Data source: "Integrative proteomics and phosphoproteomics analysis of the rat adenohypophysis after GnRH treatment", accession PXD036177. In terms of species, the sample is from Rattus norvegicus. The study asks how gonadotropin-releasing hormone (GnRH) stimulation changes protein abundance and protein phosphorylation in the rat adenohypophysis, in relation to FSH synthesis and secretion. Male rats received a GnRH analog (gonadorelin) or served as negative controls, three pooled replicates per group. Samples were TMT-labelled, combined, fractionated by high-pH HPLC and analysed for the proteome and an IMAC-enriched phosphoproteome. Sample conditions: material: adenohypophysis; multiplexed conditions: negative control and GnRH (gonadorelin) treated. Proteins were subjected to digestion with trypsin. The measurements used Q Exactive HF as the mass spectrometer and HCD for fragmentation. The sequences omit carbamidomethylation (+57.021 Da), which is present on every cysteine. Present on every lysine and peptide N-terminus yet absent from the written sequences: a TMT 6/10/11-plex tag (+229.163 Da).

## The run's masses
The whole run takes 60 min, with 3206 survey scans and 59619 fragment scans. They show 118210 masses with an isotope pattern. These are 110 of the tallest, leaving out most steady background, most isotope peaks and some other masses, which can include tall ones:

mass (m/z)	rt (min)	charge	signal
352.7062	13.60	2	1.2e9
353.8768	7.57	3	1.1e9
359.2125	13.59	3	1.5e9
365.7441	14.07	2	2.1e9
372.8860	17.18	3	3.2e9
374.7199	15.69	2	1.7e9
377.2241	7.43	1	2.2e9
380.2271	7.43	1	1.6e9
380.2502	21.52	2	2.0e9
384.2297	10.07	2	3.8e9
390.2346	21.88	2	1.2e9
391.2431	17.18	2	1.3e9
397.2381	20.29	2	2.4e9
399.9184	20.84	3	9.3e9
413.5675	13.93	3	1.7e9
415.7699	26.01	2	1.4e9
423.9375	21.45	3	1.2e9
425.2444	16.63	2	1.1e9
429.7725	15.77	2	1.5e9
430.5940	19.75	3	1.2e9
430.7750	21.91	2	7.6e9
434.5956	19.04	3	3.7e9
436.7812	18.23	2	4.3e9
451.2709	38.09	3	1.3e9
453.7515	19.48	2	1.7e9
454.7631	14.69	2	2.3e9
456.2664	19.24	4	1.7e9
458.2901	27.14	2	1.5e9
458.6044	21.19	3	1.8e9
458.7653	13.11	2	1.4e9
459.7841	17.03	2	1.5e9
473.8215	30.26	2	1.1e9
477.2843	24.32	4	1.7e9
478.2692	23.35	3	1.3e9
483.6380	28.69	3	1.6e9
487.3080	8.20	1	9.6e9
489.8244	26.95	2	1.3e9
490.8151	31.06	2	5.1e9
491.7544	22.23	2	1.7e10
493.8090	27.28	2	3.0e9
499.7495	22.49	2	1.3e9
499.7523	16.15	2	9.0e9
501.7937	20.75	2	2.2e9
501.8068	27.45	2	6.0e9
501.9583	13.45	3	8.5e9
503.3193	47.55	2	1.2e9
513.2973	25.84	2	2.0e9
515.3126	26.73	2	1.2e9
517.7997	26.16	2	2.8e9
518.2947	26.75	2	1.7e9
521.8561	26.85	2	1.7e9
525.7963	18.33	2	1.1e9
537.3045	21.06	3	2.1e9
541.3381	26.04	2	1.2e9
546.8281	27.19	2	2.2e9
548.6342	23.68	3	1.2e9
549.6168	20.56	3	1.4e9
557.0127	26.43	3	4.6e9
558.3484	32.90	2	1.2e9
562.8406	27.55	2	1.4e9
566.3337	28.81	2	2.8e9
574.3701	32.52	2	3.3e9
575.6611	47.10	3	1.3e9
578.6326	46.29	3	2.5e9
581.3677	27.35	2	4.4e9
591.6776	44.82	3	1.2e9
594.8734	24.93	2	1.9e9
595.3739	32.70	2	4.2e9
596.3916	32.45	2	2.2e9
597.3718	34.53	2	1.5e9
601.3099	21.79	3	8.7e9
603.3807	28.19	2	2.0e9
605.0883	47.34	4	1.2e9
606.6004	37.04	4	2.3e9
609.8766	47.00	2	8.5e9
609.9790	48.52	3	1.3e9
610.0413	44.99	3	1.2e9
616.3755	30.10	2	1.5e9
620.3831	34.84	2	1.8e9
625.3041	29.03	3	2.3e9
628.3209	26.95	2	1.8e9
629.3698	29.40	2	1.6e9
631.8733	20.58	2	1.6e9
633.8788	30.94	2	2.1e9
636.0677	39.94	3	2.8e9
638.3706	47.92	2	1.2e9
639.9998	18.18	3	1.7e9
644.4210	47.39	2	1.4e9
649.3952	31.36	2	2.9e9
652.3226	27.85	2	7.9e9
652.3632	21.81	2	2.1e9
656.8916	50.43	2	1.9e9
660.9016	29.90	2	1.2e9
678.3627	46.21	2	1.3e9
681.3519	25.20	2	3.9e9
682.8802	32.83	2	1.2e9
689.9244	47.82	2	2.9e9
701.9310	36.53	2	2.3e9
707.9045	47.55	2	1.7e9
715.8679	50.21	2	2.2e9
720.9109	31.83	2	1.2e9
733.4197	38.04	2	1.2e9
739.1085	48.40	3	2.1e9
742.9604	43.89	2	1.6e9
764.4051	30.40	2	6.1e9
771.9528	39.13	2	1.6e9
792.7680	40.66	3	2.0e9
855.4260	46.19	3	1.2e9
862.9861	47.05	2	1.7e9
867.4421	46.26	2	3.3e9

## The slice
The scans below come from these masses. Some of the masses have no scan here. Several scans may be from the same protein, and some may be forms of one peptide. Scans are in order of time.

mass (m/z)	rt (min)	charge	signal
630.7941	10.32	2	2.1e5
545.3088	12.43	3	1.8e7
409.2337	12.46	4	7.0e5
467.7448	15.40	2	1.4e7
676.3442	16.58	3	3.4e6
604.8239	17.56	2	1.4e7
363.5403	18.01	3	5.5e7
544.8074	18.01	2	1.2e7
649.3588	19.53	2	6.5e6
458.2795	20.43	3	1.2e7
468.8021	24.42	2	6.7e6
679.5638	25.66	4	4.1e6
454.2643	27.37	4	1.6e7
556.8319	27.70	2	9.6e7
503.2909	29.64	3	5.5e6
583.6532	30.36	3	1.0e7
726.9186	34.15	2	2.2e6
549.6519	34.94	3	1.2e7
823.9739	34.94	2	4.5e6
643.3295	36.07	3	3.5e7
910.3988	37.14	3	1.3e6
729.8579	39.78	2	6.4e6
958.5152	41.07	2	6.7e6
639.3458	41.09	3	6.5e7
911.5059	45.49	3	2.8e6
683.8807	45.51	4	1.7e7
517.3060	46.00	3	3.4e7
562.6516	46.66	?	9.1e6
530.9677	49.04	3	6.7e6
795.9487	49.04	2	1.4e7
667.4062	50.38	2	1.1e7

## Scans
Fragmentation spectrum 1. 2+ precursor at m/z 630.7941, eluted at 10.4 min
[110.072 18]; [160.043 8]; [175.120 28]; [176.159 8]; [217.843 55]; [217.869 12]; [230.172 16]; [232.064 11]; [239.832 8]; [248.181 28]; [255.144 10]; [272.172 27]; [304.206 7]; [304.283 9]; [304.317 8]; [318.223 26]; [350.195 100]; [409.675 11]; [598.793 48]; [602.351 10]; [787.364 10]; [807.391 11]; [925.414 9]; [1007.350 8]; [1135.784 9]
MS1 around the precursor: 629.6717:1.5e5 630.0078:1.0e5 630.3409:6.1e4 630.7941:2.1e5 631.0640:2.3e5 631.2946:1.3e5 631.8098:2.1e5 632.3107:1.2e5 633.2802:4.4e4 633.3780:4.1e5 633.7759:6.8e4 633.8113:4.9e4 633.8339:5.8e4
What each peak is: none made
Peptide call: no reliable match

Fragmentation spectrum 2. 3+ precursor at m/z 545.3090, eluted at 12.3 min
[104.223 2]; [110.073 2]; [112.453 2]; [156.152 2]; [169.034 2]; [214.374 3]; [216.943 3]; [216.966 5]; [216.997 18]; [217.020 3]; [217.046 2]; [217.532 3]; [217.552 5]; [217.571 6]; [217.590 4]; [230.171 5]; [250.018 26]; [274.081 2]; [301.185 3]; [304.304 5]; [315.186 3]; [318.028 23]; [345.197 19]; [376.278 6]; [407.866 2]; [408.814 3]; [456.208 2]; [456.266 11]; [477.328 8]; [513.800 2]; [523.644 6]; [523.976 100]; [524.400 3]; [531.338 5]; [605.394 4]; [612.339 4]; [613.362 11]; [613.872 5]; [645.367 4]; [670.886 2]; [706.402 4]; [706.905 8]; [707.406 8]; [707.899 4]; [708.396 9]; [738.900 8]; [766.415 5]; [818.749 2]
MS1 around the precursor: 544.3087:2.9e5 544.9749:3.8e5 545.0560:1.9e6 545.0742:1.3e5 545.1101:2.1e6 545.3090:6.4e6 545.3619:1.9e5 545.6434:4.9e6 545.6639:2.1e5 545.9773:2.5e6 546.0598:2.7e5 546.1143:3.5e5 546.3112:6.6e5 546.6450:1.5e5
What each peak is: y1 +K (376.278), y2 +T (477.328), y3 +Q (605.394), y9²⁺ (645.367), b1 +D (345.197), b3²⁺ +QR (315.186), b3-NH3 (612.339), b4-H2O (708.396), b5-NH3 (766.415), precursor-CH4SO³⁺ (523.976), whole tag (230.171)
Peptide call: DQRPGM[+15.9949]VQTK
Confidence in the match: near certain

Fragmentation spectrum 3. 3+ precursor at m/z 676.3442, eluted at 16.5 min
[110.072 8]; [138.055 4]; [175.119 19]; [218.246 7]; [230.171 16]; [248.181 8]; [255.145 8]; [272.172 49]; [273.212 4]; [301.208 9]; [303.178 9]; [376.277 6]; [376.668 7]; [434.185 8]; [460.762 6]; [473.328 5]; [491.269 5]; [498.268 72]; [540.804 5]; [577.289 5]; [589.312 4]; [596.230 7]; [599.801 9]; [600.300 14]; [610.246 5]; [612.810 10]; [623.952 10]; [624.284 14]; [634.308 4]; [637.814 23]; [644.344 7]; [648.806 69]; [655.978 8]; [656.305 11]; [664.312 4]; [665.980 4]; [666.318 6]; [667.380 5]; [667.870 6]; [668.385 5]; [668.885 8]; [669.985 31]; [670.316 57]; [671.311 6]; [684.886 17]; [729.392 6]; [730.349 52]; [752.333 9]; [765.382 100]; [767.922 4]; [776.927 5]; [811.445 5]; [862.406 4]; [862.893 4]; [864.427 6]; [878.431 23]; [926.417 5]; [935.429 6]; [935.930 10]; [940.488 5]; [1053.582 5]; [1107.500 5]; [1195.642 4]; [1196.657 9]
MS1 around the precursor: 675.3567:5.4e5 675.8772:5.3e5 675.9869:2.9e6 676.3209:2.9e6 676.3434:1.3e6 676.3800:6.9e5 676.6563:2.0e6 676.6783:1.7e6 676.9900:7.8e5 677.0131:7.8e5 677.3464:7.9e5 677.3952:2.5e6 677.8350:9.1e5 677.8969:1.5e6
What each peak is: y1 +R (175.119), y2 +P (272.172), y4 +PE (498.268), y10 (1107.500), b1 +A (301.208), b6²⁺ (460.762), b12²⁺ (765.382), b14²⁺ +PE (878.431), y2-NH3 (255.145), a1 (273.212), int(PPGEND) (610.246), whole tag (230.171)
Peptide call: AYTAQRPPGENDPEPR
Confidence in the match: toss-up

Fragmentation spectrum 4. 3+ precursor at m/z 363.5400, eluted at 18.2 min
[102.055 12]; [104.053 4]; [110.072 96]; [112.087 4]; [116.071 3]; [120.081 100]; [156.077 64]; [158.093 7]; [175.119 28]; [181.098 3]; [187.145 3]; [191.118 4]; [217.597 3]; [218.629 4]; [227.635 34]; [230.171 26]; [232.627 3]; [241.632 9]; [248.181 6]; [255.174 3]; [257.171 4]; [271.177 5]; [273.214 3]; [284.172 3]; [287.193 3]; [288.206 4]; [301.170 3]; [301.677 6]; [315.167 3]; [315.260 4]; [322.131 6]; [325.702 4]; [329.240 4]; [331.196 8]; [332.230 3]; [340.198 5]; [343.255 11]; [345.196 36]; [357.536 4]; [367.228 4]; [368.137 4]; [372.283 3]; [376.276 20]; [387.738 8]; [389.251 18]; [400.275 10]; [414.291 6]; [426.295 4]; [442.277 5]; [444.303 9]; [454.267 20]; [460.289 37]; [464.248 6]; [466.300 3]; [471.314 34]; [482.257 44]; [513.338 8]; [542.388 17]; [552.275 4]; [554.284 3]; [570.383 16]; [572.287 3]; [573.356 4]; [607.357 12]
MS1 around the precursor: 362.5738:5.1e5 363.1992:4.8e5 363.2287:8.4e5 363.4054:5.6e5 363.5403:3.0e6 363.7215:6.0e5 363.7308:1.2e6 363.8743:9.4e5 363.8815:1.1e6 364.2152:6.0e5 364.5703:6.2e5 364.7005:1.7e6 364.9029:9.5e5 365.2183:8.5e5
What each peak is: y1 +R (175.119), y2 +I (288.206), y3 +T (389.251), y4 +A (460.289), y5 +F (607.357), b1 +D (345.196), b2 +H (482.257), b2²⁺ (241.632), b3²⁺ +F (315.167), y1-NH3 (158.093), y2-NH3 (271.177), y4-H2O (442.277), b2-H2O (464.248), b2-H2O²⁺ (232.627), precursor-H2O³⁺ (357.536), immonium H (110.072), immonium R-NH3 (112.087), immonium F (120.081), whole tag (230.171)
Peptide call: DHFATIR
Confidence in the match: near certain

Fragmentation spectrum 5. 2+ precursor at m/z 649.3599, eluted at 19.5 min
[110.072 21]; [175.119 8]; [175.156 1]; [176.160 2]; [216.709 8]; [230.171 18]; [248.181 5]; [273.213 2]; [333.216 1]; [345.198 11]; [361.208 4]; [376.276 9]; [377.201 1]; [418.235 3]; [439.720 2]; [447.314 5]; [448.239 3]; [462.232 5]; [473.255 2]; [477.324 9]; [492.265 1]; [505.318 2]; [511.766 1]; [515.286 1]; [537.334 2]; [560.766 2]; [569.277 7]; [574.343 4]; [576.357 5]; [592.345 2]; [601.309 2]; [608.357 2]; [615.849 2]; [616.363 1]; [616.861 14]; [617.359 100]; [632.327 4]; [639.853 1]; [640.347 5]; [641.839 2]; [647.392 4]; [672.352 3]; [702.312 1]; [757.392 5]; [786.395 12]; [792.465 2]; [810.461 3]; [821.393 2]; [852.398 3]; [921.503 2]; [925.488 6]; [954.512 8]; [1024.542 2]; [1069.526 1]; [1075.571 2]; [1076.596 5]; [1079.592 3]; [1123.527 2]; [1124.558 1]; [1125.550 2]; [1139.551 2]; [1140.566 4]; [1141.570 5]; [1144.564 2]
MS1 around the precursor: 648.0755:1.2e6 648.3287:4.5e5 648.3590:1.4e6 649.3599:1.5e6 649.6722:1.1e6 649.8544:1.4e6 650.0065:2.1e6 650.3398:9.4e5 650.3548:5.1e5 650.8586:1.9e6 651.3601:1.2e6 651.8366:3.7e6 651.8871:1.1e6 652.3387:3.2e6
What each peak is: y1 +K (376.276), y2 +T (477.324), y3 +D (592.345), y5 +SI (792.465), y6 +E (921.503), b1 +M[+15.9949] (377.201), b5 (821.393), y3-H2O (574.343), b5-CH4SO (757.392), precursor-CH4SO²⁺ (617.359), precursor-H2O²⁺ (640.347), whole tag (230.171)
Peptide call: M[+15.9949]ESIDTK
Confidence in the match: very likely

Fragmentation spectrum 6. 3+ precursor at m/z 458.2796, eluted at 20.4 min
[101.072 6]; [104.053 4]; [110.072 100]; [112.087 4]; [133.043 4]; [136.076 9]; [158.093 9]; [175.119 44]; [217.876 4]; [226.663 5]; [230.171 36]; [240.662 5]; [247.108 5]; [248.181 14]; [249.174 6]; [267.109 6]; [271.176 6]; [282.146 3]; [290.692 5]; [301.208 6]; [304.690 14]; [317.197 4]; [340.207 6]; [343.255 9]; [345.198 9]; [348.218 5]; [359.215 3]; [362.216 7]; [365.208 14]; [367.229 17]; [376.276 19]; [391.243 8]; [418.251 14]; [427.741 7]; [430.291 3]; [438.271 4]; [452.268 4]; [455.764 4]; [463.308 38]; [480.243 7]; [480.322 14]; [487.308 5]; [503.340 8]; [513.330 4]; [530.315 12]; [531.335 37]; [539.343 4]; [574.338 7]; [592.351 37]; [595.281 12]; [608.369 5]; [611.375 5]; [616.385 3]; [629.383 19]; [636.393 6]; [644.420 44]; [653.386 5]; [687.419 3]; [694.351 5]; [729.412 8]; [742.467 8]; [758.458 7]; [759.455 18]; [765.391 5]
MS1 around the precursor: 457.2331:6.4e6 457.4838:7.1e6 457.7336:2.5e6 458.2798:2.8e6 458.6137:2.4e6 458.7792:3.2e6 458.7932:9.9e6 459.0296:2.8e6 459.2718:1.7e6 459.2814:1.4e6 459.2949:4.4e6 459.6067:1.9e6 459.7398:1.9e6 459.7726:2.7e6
What each peak is: y1 +K (376.276), y2 +S (463.308), y3 +E (592.351), y4 +H (729.412), y4²⁺ (365.208), b2 +ST (418.251), b3 +I (531.335), b4 +L (644.420), b5²⁺ +H (391.243), b6²⁺ +E (455.764), y3-H2O (574.338), b3-H2O (513.330), a3 (503.340), int(HE) (267.109), immonium H (110.072), whole tag (230.171)
Peptide call: STILHESK
Confidence in the match: near certain
Further peaks fit a co-eluting peptide: HLQAVDYAAR, charge 3, m/z 458.26; its peaks: y1 (175.119), y5 (595.281), b3 (608.369), y6 (694.351), y7 (765.391)

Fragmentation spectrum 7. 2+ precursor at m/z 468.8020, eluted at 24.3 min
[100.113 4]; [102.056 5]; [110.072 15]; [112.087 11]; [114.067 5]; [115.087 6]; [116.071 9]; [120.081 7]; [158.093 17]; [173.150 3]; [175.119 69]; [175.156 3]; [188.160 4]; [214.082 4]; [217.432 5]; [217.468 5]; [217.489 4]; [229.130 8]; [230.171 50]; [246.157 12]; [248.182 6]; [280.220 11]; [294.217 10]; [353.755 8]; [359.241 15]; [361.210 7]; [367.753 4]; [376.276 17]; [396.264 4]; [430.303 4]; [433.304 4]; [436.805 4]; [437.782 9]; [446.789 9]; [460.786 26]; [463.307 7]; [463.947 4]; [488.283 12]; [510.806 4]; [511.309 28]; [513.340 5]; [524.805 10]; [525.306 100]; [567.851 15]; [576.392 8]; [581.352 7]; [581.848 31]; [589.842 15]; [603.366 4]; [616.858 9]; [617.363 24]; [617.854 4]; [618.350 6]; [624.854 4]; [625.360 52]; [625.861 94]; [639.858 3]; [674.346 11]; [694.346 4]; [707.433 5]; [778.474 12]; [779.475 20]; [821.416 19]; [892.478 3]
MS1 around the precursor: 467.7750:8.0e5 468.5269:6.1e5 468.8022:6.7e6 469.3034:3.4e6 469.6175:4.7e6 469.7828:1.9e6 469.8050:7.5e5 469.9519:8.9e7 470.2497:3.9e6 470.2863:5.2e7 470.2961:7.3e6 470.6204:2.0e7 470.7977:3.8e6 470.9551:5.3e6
What each peak is: none made
Peptide call: none found

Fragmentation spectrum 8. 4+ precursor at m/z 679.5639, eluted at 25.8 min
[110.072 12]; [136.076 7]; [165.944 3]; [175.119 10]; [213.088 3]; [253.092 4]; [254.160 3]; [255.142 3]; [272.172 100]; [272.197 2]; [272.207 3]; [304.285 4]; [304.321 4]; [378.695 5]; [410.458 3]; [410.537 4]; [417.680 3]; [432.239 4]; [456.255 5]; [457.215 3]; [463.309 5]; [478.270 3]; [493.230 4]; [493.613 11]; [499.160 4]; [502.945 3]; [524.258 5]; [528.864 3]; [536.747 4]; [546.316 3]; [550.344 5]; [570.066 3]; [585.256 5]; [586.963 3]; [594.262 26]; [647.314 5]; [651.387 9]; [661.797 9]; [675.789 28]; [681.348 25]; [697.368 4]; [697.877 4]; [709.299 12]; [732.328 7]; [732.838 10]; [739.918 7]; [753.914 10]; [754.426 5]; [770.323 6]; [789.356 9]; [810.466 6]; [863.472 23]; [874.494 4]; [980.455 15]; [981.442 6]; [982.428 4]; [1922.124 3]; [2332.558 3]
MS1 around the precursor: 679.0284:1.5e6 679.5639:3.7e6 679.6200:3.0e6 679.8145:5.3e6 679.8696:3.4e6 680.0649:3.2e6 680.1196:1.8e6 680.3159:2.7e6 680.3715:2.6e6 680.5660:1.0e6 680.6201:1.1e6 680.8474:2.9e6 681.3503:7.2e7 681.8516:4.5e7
What each peak is: y1 +R (175.119), y2 +P (272.172), y4 +HD (524.258), y6 +MD (770.323), y8 +PI (980.455), b4 (647.314), b7²⁺ +HSN (493.230), b8²⁺ +S (536.747), b9²⁺ +D (594.262), b10²⁺ +Y (675.789), b11²⁺ +I (732.328), b12²⁺ +N (789.356), y2-H2O (254.160), y2-NH3 (255.142), b9-H2O²⁺ (585.256), int(DP) (213.088), int(DH) (253.092), int(PIMD) (457.215), int(MDHD) (499.160), int(PIMDHD) (709.299), immonium H (110.072), immonium Y (136.076)
Peptide call: SENSHSNSDYINASPIMDHDPR
Confidence in the match: near certain

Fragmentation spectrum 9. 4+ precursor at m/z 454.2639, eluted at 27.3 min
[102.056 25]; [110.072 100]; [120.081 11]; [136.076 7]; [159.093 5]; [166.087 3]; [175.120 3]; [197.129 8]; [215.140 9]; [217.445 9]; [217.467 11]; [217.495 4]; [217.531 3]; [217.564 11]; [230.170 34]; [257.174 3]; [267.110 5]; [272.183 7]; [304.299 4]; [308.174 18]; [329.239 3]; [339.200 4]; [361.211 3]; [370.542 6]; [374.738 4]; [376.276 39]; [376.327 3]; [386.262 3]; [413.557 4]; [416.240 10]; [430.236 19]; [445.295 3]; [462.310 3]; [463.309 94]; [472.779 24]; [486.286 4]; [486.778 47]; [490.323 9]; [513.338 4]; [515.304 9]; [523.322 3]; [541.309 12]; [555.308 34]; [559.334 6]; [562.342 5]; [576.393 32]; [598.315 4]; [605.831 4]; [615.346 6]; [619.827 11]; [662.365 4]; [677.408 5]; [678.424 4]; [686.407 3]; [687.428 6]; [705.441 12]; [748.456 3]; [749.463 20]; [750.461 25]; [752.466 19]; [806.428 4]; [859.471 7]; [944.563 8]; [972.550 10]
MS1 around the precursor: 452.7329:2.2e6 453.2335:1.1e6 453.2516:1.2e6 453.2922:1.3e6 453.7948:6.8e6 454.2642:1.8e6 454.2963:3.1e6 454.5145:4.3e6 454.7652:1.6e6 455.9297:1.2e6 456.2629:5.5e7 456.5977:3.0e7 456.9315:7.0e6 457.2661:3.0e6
What each peak is: y1 +K (376.276), y2 +S (463.309), y3 +I (576.393), y4 +E (705.441), b3 +NRD (615.346), b3²⁺ (308.174), b5 +PF (859.471), b5²⁺ (430.236), b6 +I (972.550), b6²⁺ (486.778), b7²⁺ +H (555.308), b7³⁺ (370.542), b8²⁺ +E (619.827), b8³⁺ (413.557), y2-H2O (445.295), y4-H2O (687.428), b3-NH3 (598.315), int(HE) (267.110), immonium E (102.056), immonium H (110.072), immonium F (120.081), whole tag (230.170)
Peptide call: NRDPFIHEISK
Confidence in the match: near certain

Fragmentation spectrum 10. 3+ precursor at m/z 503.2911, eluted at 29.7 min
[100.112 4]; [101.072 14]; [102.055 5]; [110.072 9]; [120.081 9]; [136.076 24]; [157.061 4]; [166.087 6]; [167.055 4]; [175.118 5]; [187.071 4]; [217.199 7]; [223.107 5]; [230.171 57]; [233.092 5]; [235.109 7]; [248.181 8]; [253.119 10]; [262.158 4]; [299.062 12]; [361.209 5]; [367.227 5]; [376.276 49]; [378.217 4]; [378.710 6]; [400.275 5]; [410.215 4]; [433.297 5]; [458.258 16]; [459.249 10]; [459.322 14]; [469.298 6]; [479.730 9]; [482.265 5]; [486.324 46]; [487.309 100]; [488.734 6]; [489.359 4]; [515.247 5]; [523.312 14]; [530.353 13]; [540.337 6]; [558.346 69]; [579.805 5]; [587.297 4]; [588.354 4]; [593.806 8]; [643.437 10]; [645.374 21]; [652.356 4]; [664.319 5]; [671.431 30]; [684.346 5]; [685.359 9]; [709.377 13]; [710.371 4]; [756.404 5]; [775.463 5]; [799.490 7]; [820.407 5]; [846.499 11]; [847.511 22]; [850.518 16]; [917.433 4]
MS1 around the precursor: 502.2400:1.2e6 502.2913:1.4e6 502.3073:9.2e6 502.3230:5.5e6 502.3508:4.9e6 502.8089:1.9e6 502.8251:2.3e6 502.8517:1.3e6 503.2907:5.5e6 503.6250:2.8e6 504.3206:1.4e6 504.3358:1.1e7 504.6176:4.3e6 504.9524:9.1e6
What each peak is: y1 +K (376.276), y2 +M[+15.9949] (523.312), y2²⁺ (262.158), y3 +E (652.356), y4 +G (709.377), b2 +GI (400.275), b3 +S (487.309), b4 +A (558.346), b5 +L (671.431), b6 +Q (799.490), y3-CH4SO (588.354), y4-CH4SO (645.374), y5-NH3 (820.407), y5-H2O²⁺ (410.215), b3-H2O (469.298), b4-H2O (540.337), a4 (530.353), a5 (643.437), immonium Q (101.072), immonium E (102.055), whole tag (230.171)
Peptide call: GISALQGEM[+15.9949]K
Confidence in the match: near certain

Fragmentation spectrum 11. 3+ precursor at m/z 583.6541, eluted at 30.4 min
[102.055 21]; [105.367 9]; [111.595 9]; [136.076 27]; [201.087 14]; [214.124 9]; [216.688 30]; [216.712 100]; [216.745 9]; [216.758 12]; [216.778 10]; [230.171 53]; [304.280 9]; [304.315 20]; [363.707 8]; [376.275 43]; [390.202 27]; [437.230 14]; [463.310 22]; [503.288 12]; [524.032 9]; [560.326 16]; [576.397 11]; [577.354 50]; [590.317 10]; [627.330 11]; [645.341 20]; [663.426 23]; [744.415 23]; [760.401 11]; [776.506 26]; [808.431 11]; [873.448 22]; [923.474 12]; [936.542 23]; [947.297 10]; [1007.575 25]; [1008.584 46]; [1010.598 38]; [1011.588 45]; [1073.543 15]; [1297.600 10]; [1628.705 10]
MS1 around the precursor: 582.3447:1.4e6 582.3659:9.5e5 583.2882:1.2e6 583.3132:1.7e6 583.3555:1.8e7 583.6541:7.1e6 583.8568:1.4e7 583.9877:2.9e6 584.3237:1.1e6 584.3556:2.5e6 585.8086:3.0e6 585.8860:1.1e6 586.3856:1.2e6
What each peak is: y1 +K (376.275), y2 +S (463.310), y3 +N (577.354), b4 (645.341), b5 +V (744.415), b6 +E (873.448), b8 +AE (1073.543), y3-NH3 (560.326), b4-H2O (627.330), immonium E (102.055), whole tag (230.171)
Peptide call: VDNSVEAEVNSK
Confidence in the match: near certain

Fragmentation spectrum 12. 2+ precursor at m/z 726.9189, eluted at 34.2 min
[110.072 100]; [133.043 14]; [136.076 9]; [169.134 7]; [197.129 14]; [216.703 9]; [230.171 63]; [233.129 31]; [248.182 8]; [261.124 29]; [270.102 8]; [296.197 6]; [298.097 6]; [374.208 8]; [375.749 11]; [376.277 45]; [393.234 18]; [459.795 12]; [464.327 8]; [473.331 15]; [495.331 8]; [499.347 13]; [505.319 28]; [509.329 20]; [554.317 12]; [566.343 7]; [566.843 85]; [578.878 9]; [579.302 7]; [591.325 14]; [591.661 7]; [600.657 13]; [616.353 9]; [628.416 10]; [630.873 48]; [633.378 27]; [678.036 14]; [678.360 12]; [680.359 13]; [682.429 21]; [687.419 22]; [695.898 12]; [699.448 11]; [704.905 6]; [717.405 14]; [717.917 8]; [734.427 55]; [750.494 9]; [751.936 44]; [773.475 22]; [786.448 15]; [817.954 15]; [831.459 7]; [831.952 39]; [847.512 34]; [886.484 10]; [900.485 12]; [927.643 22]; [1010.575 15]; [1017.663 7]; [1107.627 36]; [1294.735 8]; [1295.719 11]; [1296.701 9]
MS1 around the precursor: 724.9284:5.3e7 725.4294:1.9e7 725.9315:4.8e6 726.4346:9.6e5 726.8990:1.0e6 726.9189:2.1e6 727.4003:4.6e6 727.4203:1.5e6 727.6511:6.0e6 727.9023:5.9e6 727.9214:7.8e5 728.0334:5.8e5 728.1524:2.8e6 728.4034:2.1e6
What each peak is: y1 +K (376.277), y5 (773.475), b1 +Y (393.234), b3 +WT (680.359), precursor-H2O²⁺ (717.917), immonium Y (136.076), whole tag (230.171)
Peptide call: YWTPQTAK
Confidence in the match: very likely

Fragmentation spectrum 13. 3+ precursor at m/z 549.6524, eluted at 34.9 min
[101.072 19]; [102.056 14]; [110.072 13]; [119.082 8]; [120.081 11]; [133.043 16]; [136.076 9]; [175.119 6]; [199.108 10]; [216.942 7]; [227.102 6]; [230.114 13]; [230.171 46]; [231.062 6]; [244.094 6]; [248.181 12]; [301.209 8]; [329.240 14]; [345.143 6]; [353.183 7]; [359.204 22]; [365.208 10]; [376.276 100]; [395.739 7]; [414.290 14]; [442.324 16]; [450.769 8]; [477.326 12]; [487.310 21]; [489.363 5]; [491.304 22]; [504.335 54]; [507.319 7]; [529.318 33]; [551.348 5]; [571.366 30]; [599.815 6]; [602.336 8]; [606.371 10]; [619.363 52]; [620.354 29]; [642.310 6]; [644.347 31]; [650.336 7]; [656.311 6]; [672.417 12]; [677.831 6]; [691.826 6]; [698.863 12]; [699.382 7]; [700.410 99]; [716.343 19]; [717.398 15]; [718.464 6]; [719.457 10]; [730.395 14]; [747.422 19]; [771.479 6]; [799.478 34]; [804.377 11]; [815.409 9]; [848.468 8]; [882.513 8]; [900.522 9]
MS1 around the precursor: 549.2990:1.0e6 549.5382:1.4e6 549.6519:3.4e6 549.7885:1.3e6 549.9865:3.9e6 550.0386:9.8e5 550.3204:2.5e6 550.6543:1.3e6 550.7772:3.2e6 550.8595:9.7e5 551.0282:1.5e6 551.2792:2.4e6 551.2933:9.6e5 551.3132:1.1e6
What each peak is: y1 +K (376.276), y2 +Q (504.335), y3 +D (619.363), y4 +Q (747.422), y5 +T (848.468), b1 +V (329.240), b2 +I (442.324), b3 +E (571.366), b4 +E (700.410), b5 +V (799.478), b6 +T (900.522), y2-NH3 (487.310), y3-NH3 (602.336), y4-NH3 (730.395), y4-H2O²⁺ (365.208), b6-H2O (882.513), a4 (672.417), a5 (771.479), int(TQ) (230.114), int(QD) (244.094), int(TQD) (345.143), immonium Q (101.072), immonium E (102.056), whole tag (230.171)
Peptide call: VIEEVTQDQK
Confidence in the match: near certain

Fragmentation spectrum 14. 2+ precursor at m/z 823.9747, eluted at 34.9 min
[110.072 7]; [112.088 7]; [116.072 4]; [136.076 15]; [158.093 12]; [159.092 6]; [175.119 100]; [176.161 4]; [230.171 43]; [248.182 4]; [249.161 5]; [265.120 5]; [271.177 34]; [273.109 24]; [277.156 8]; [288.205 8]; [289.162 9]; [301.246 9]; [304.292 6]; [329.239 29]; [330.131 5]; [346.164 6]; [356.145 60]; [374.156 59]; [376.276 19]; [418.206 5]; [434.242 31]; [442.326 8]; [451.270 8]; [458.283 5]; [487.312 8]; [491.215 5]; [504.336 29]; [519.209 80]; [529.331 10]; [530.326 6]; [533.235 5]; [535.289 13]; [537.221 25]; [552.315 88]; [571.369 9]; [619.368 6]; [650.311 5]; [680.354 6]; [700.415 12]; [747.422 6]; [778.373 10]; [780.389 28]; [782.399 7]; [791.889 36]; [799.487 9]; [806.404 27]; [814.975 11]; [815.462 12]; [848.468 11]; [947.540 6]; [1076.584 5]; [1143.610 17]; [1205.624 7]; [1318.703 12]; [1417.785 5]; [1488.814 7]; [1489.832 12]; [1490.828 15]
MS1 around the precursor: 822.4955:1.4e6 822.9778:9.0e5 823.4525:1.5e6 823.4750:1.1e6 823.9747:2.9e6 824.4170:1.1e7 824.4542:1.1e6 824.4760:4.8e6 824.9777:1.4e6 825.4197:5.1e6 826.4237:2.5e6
The same neutral mass as scan 13, at another charge and at about the same time. Recurring here: that scan's b3, b4, b5, y1, y2, y3, y4 and y5.
What each peak is: y1 +K (376.276), y2 +Q (504.336), y3 +D (619.368), y4 +Q (747.422), y5 +T (848.468), y6 +V (947.540), y7 +E (1076.584), y8 +E (1205.624), y9 +I (1318.703), b1 +V (329.239), b2 +I (442.326), b3 +E (571.369), b4 +E (700.415), b5 +V (799.487), b8 +TQD (1143.610), y2-NH3 (487.312), a1 (301.246), precursor-H2O²⁺ (814.975), precursor-NH3²⁺ (815.462), whole tag (230.171)
Peptide call: VIEEVTQDQK
Confidence in the match: near certain

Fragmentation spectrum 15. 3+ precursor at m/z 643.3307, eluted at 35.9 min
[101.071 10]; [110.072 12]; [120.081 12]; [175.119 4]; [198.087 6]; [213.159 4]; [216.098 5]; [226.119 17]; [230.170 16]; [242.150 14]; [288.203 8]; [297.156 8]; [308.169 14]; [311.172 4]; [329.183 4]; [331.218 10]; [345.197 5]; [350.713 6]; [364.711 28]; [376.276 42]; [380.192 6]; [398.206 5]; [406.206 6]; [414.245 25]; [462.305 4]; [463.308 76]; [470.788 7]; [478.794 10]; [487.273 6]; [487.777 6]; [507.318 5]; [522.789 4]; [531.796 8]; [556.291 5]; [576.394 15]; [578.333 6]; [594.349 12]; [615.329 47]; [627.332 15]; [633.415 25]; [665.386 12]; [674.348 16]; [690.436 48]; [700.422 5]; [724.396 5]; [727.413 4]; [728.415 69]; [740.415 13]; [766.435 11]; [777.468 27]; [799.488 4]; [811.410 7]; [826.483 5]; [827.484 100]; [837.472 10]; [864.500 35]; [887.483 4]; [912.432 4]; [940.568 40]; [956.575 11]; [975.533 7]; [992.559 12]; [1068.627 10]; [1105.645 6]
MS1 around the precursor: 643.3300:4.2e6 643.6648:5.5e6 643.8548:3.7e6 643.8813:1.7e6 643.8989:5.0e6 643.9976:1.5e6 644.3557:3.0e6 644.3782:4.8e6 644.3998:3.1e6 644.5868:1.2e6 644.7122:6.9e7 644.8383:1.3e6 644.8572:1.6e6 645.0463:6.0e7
What each peak is: y1 +R (175.119), y2 +I (288.203), y6 (674.348), y7 +H (811.410), y7²⁺ (406.206), b1 +D (345.197), b3 +PN (556.291), b4 +A (627.332), b5 +L (740.415), b6 +F (887.483), immonium H (110.072), immonium F (120.081), whole tag (230.170)
Peptide call: DPNALFETHGAEEIR
Confidence in the match: very likely

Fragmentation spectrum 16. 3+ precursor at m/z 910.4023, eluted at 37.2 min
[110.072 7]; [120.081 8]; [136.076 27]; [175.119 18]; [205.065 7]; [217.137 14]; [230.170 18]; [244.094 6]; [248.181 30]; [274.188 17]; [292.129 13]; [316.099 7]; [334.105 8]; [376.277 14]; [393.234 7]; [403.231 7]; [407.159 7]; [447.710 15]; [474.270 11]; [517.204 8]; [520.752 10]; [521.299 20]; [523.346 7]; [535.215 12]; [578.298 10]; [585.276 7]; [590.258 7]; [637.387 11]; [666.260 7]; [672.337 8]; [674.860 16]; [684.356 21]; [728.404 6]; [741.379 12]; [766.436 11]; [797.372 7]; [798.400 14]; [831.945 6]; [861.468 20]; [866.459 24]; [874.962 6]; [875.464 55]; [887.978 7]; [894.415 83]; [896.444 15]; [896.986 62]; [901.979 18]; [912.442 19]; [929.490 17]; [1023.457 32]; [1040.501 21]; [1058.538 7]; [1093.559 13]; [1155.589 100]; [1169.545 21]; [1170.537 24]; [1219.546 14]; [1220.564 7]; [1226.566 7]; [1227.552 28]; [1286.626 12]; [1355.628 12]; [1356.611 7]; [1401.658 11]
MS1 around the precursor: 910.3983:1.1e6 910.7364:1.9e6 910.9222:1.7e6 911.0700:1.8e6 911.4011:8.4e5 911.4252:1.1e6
What each peak is: y1 +R (175.119), y2 +V (274.188), y3 +E (403.231), y4 +A (474.270), y7 +PCY (894.415), y7²⁺ (447.710), y8 +E (1023.457), y9 +F (1170.537), y10 +G (1227.552), b1 +Y (393.234), b2 +Q (521.299), b3 +Y (684.356), b4 +G (741.379), b5 +G (798.400), b6 +N (912.442), b7 +Q (1040.501), b8 +E (1169.545), b9 +G (1226.566), int(GEM[+15.9949]-H2O) (316.099), int(GEM[+15.9949]) (334.105), immonium F (120.081), immonium Y (136.076), whole tag (230.170)
Peptide call: YQYGGNQEGEM[+15.9949]GFEPCYAEVR
Confidence in the match: near certain

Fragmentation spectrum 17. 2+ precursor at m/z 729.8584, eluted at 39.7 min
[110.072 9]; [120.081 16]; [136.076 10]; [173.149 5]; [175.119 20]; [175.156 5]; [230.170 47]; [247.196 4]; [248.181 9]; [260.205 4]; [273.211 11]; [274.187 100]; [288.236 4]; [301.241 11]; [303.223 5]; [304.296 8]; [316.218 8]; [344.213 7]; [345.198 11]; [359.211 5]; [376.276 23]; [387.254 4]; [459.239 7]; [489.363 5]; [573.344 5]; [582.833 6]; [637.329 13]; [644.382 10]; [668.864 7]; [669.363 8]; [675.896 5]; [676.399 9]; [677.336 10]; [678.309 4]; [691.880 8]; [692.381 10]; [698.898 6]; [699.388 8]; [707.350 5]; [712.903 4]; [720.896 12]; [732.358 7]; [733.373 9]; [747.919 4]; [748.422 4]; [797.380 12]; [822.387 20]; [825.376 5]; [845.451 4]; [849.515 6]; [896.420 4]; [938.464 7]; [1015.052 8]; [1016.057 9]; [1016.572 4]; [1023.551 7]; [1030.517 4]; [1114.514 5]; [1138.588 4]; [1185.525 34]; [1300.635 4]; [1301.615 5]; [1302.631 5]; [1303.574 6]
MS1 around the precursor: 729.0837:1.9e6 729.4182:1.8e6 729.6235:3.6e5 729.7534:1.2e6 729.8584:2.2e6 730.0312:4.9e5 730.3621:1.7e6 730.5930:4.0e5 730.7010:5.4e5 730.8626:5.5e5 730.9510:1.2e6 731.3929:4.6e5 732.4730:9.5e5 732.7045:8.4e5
What each peak is: y1 +R (175.119), y2 +V (274.187), y5 +FTD (637.329), y9 (1114.514), b1 +N[+0.9840] (345.198), b2 +N (459.239), b4 +FT (707.350), b5 +D (822.387), b8 +FTD (1185.525), immonium F (120.081), whole tag (230.170)
Peptide call: N[+0.9840]NFTDFTDVR
Confidence in the match: very likely
Other contenders: NN[+0.9840]FTDFTDVR (long shot)

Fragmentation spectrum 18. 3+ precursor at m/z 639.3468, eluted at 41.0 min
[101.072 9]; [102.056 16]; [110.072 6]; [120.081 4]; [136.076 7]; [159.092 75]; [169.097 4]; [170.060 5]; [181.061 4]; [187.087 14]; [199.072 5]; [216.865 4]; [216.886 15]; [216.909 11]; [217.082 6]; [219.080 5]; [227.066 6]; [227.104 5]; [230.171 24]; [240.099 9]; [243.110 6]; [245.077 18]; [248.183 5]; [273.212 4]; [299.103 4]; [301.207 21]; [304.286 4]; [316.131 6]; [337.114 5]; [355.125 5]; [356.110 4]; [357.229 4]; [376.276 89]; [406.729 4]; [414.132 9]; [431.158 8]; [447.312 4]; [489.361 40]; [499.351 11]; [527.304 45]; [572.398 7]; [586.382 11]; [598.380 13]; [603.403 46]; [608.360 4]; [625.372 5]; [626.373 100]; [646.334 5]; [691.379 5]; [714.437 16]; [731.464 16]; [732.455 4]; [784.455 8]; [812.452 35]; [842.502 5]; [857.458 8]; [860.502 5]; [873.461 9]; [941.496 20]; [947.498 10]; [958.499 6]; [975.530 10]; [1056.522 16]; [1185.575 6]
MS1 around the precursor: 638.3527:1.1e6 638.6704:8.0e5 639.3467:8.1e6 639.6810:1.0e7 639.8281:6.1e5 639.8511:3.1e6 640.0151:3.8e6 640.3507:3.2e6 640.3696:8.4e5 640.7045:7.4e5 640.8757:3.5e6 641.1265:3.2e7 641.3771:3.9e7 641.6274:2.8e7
What each peak is: y1 +K (376.276), y2 +L (489.361), y3 +N (603.403), y4 +Q (731.464), y5 +E (860.502), y6 +D (975.530), b1 +A (301.207), b3 +PE (527.304), b4 +V (626.373), b5 +W (812.452), b6 +E (941.496), b7 +D (1056.522), b8 +E (1185.575), y3-NH3 (586.382), y4-NH3 (714.437), y5-H2O (842.502), y6-NH3 (958.499), b4-H2O (608.360), a1 (273.212), a4 (598.380), a5 (784.455), int(ED-CO) (217.082), int(ED-H2O) (227.066), int(PE) (227.104), int(QN) (243.110), int(ED) (245.077), int(WE) (316.131), int(WED) (431.158), immonium Q (101.072), immonium E (102.056), immonium W (159.092), whole tag (230.171)
Peptide call: APEVWEDEQNLK
Confidence in the match: near certain

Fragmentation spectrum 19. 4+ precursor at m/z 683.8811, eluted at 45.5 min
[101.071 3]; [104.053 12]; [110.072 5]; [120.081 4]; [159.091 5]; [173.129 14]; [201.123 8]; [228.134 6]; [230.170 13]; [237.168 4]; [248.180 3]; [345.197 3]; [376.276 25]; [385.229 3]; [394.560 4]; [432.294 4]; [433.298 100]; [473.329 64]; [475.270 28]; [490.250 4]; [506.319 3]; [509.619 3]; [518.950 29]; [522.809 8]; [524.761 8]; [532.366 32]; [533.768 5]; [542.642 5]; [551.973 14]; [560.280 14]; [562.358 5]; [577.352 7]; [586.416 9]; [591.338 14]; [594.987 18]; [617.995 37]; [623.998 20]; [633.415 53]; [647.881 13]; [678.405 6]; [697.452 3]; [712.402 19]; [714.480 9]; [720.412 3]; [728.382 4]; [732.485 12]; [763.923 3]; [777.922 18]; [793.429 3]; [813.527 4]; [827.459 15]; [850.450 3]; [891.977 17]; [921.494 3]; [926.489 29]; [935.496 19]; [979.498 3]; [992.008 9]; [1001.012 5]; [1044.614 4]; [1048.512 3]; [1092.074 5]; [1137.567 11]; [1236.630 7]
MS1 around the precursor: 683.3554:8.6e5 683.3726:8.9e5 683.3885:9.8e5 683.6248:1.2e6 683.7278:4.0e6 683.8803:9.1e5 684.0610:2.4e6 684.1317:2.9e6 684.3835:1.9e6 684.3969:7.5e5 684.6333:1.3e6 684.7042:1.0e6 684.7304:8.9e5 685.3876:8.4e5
What each peak is: y1 +K (376.276), y2 +G (433.298), y3 +V (532.366), y4 +T (633.415), y5 +V (732.485), b1 +D (345.197), b5 (1044.614), b5²⁺ (522.809), b6²⁺ +H (591.338), b6³⁺ (394.560), b7²⁺ +I (647.881), b8²⁺ +E (712.402), b8³⁺ (475.270), b9²⁺ +M (777.922), b9³⁺ (518.950), b10²⁺ +V (827.459), b10³⁺ (551.973), b11²⁺ +E (891.977), b11³⁺ (594.987), b12²⁺ +S (935.496), b12³⁺ (623.998), b13²⁺ +M (1001.012), b12-H2O²⁺ (926.489), b13-H2O²⁺ (992.008), b15-H2O²⁺ (1092.074), int(VT-CO) (173.129), int(VT) (201.123), int(LN) (228.134), immonium M (104.053), immonium H (110.072), whole tag (230.170)
Peptide call: DLNKDHIEMVESMVTVGK
Confidence in the match: near certain

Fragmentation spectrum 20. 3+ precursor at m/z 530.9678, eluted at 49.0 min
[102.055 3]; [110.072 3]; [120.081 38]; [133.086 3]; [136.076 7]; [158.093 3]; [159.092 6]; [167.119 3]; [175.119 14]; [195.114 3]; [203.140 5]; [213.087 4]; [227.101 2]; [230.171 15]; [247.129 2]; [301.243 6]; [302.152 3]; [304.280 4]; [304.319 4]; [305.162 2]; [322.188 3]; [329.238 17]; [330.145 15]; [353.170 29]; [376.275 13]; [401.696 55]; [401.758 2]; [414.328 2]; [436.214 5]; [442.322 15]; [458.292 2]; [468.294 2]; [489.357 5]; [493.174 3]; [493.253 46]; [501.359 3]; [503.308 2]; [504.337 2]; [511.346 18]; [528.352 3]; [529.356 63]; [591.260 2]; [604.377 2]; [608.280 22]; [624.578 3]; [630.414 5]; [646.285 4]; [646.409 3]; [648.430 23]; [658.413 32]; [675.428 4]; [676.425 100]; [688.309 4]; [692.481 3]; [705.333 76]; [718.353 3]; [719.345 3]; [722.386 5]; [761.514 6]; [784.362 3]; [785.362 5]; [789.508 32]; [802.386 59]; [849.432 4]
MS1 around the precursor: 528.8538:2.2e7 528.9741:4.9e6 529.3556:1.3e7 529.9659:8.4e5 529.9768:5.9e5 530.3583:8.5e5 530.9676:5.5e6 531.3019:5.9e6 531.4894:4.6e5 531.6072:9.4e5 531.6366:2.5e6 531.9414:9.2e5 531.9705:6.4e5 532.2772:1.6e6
What each peak is: y1 +R (175.119), y2 +F (322.188), y4 +GN (493.253), y4²⁺ (247.129), y5 +D (608.280), y6 +P (705.333), y6²⁺ (353.170), y7 +P (802.386), y7²⁺ (401.696), b1 +V (329.238), b2 +L (442.322), b3 +S (529.356), b4 +F (676.425), b5 +I (789.508), y1-NH3 (158.093), y2-NH3 (305.162), y6-NH3 (688.309), y7-NH3 (785.362), b3-H2O (511.346), b4-H2O (658.413), a1 (301.243), a2 (414.328), a3 (501.359), a4 (648.430), a5 (761.514), int(PP-CO) (167.119), int(PP) (195.114), int(PD) (213.087), immonium F (120.081), whole tag (230.171)
Peptide call: VLSFIPPDGNFR
Confidence in the match: near certain

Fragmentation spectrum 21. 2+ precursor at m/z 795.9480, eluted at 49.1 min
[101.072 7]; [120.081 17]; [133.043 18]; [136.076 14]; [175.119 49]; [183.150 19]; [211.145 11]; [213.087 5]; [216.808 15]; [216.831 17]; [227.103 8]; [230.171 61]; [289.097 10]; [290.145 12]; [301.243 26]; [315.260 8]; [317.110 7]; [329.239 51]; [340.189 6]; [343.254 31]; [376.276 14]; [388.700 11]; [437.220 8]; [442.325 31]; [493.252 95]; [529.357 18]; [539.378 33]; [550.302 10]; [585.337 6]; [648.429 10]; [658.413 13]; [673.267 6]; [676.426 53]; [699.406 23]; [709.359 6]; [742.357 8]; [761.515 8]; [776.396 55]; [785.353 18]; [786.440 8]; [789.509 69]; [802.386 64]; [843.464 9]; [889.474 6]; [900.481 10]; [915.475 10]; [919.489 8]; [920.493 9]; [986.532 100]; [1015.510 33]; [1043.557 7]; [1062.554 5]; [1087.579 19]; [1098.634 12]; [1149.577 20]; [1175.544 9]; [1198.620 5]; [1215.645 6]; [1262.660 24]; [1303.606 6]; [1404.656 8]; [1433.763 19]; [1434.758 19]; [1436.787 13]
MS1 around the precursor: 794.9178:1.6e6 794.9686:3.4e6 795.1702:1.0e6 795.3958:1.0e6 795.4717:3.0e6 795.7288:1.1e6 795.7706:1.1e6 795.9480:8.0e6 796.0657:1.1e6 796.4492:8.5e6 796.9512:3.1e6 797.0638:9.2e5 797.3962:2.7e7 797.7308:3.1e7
Same neutral mass as scan 20, in a different charge state and at about the same time. The peaks in common include scan 20's b1, b2, b3, b4, b5, y1, y4 and y7.
What each peak is: y1 +R (175.119), y4 +GNF (493.252), y7 +PPD (802.386), y8 +I (915.475), y9 +F (1062.554), y10 +S (1149.577), y11 +L (1262.660), b1 +V (329.239), b2 +L (442.325), b3 +S (529.357), b4 +F (676.426), b5 +I (789.509), b8 +PPD (1098.634), y7-NH3 (785.353), b4-H2O (658.413), a1 (301.243), a4 (648.429), a5 (761.515), int(IP-CO) (183.150), int(IP) (211.145), int(PD) (213.087), immonium F (120.081), whole tag (230.171)
Peptide call: VLSFIPPDGNFR
Confidence in the match: near certain

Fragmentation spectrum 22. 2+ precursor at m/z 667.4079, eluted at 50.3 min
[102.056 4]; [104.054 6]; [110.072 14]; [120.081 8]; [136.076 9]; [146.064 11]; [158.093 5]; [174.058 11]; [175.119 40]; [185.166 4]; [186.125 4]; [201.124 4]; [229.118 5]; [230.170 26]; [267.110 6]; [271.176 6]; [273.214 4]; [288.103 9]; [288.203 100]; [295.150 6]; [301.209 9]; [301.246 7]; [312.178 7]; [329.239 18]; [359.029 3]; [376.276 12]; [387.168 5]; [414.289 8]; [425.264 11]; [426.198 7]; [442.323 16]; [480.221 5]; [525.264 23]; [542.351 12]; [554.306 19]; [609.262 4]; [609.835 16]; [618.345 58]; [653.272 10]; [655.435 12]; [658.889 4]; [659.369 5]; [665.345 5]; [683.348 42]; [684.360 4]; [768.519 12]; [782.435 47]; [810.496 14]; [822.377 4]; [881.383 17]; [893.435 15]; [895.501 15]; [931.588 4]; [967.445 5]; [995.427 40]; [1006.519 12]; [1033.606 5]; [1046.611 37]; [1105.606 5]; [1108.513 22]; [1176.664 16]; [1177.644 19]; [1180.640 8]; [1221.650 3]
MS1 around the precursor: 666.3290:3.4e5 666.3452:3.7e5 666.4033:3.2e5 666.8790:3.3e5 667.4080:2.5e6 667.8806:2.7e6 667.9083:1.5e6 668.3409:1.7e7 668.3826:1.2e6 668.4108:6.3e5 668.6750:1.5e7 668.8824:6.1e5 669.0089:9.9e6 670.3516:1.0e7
What each peak is: y1 +R (175.119), y2 +L (288.203), y8 (1033.606), b1 +A (301.209), b2 +L (414.289), b3 +Q (542.351), b4 +L (655.435), b5 +L (768.519), b6 +Y (931.588), b7 +D (1046.611), y1-NH3 (158.093), y2-NH3 (271.176), a1 (273.214), precursor-NH3²⁺ (658.889), immonium Y (136.076), whole tag (230.170)
Peptide call: ALQLLYDLR
Confidence in the match: near certain

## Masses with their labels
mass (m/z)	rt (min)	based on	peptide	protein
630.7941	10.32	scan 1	unassigned	-
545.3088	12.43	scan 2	DQRPGM[+15.9949]VQTK	Ptprn2
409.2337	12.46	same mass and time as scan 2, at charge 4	DQRPGM[+15.9949]VQTK	Ptprn2
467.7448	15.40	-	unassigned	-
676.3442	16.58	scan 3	AYTAQRPPGENDPEPR (uncertain)	Ptprn2, if the peptide is right
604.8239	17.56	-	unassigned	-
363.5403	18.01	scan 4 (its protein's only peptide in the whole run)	DHFATIR	Taok2 (rests on one peptide)
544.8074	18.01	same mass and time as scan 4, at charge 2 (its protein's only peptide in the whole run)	DHFATIR	Taok2 (rests on one peptide)
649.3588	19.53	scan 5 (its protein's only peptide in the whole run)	M[+15.9949]ESIDTK	Ythdc1 (rests on one peptide)
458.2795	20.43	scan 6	STILHESK	Cog1
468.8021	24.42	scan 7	unassigned	-
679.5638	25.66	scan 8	SENSHSNSDYINASPIMDHDPR	Ptprn2
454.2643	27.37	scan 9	NRDPFIHEISK	Gprasp1
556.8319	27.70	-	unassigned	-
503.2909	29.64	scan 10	GISALQGEM[+15.9949]K	Cog1
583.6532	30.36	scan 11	VDNSVEAEVNSK	Gprasp1
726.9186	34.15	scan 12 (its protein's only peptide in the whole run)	YWTPQTAK	Efcab7 (rests on one peptide)
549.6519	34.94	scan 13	VIEEVTQDQK	Cog1
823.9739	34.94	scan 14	VIEEVTQDQK	Cog1
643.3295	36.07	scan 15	DPNALFETHGAEEIR	Cog1
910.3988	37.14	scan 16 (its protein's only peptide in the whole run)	YQYGGNQEGEM[+15.9949]GFEPCYAEVR	Entpd5 (rests on one peptide)
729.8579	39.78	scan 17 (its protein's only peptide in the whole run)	N[+0.9840]NFTDFTDVR (site uncertain)	Hint3 (rests on one peptide)
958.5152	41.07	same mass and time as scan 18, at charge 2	APEVWEDEQNLK	Ptprn2
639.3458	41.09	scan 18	APEVWEDEQNLK	Ptprn2
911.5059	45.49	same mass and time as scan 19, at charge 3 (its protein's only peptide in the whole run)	DLNKDHIEMVESMVTVGK	Hint3 (rests on one peptide)
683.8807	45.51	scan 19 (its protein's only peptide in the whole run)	DLNKDHIEMVESMVTVGK	Hint3 (rests on one peptide)
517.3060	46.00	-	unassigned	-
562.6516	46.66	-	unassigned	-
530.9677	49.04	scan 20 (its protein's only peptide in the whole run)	VLSFIPPDGNFR	Ap3m1 (rests on one peptide)
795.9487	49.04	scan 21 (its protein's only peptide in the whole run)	VLSFIPPDGNFR	Ap3m1 (rests on one peptide)
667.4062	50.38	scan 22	ALQLLYDLR	Cog1

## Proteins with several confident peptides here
- Scans 2, 8 and 18: 3 peptides of Receptor-type tyrosine-protein phosphatase N2 (Ptprn2, Q63475). These scans cover residues 466-477, 780-801 and 972-981 of its 1004 residues. Scan 3 may belong here too.
- Scans 6, 10, 13, 14, 15 and 22: 5 peptides of Conserved oligomeric Golgi complex subunit 1 (Cog1, A0A8I6AFV4). These scans cover residues 39-53, 209-216, 328-337, 611-620 and 826-834 of its 1002 residues.
- Scans 9 and 11: 2 peptides of G-protein coupled receptor-associated sorting protein 1 (Gprasp1, Q920R4). These scans cover residues 616-627 and 1115-1125 of its 1346 residues.
- Scans 17 and 19: 2 peptides of Adenosine 5'-monophosphoramidase HINT3 (Hint3, Q8K3P7). These scans cover residues 91-108 and 114-123 of its 175 residues.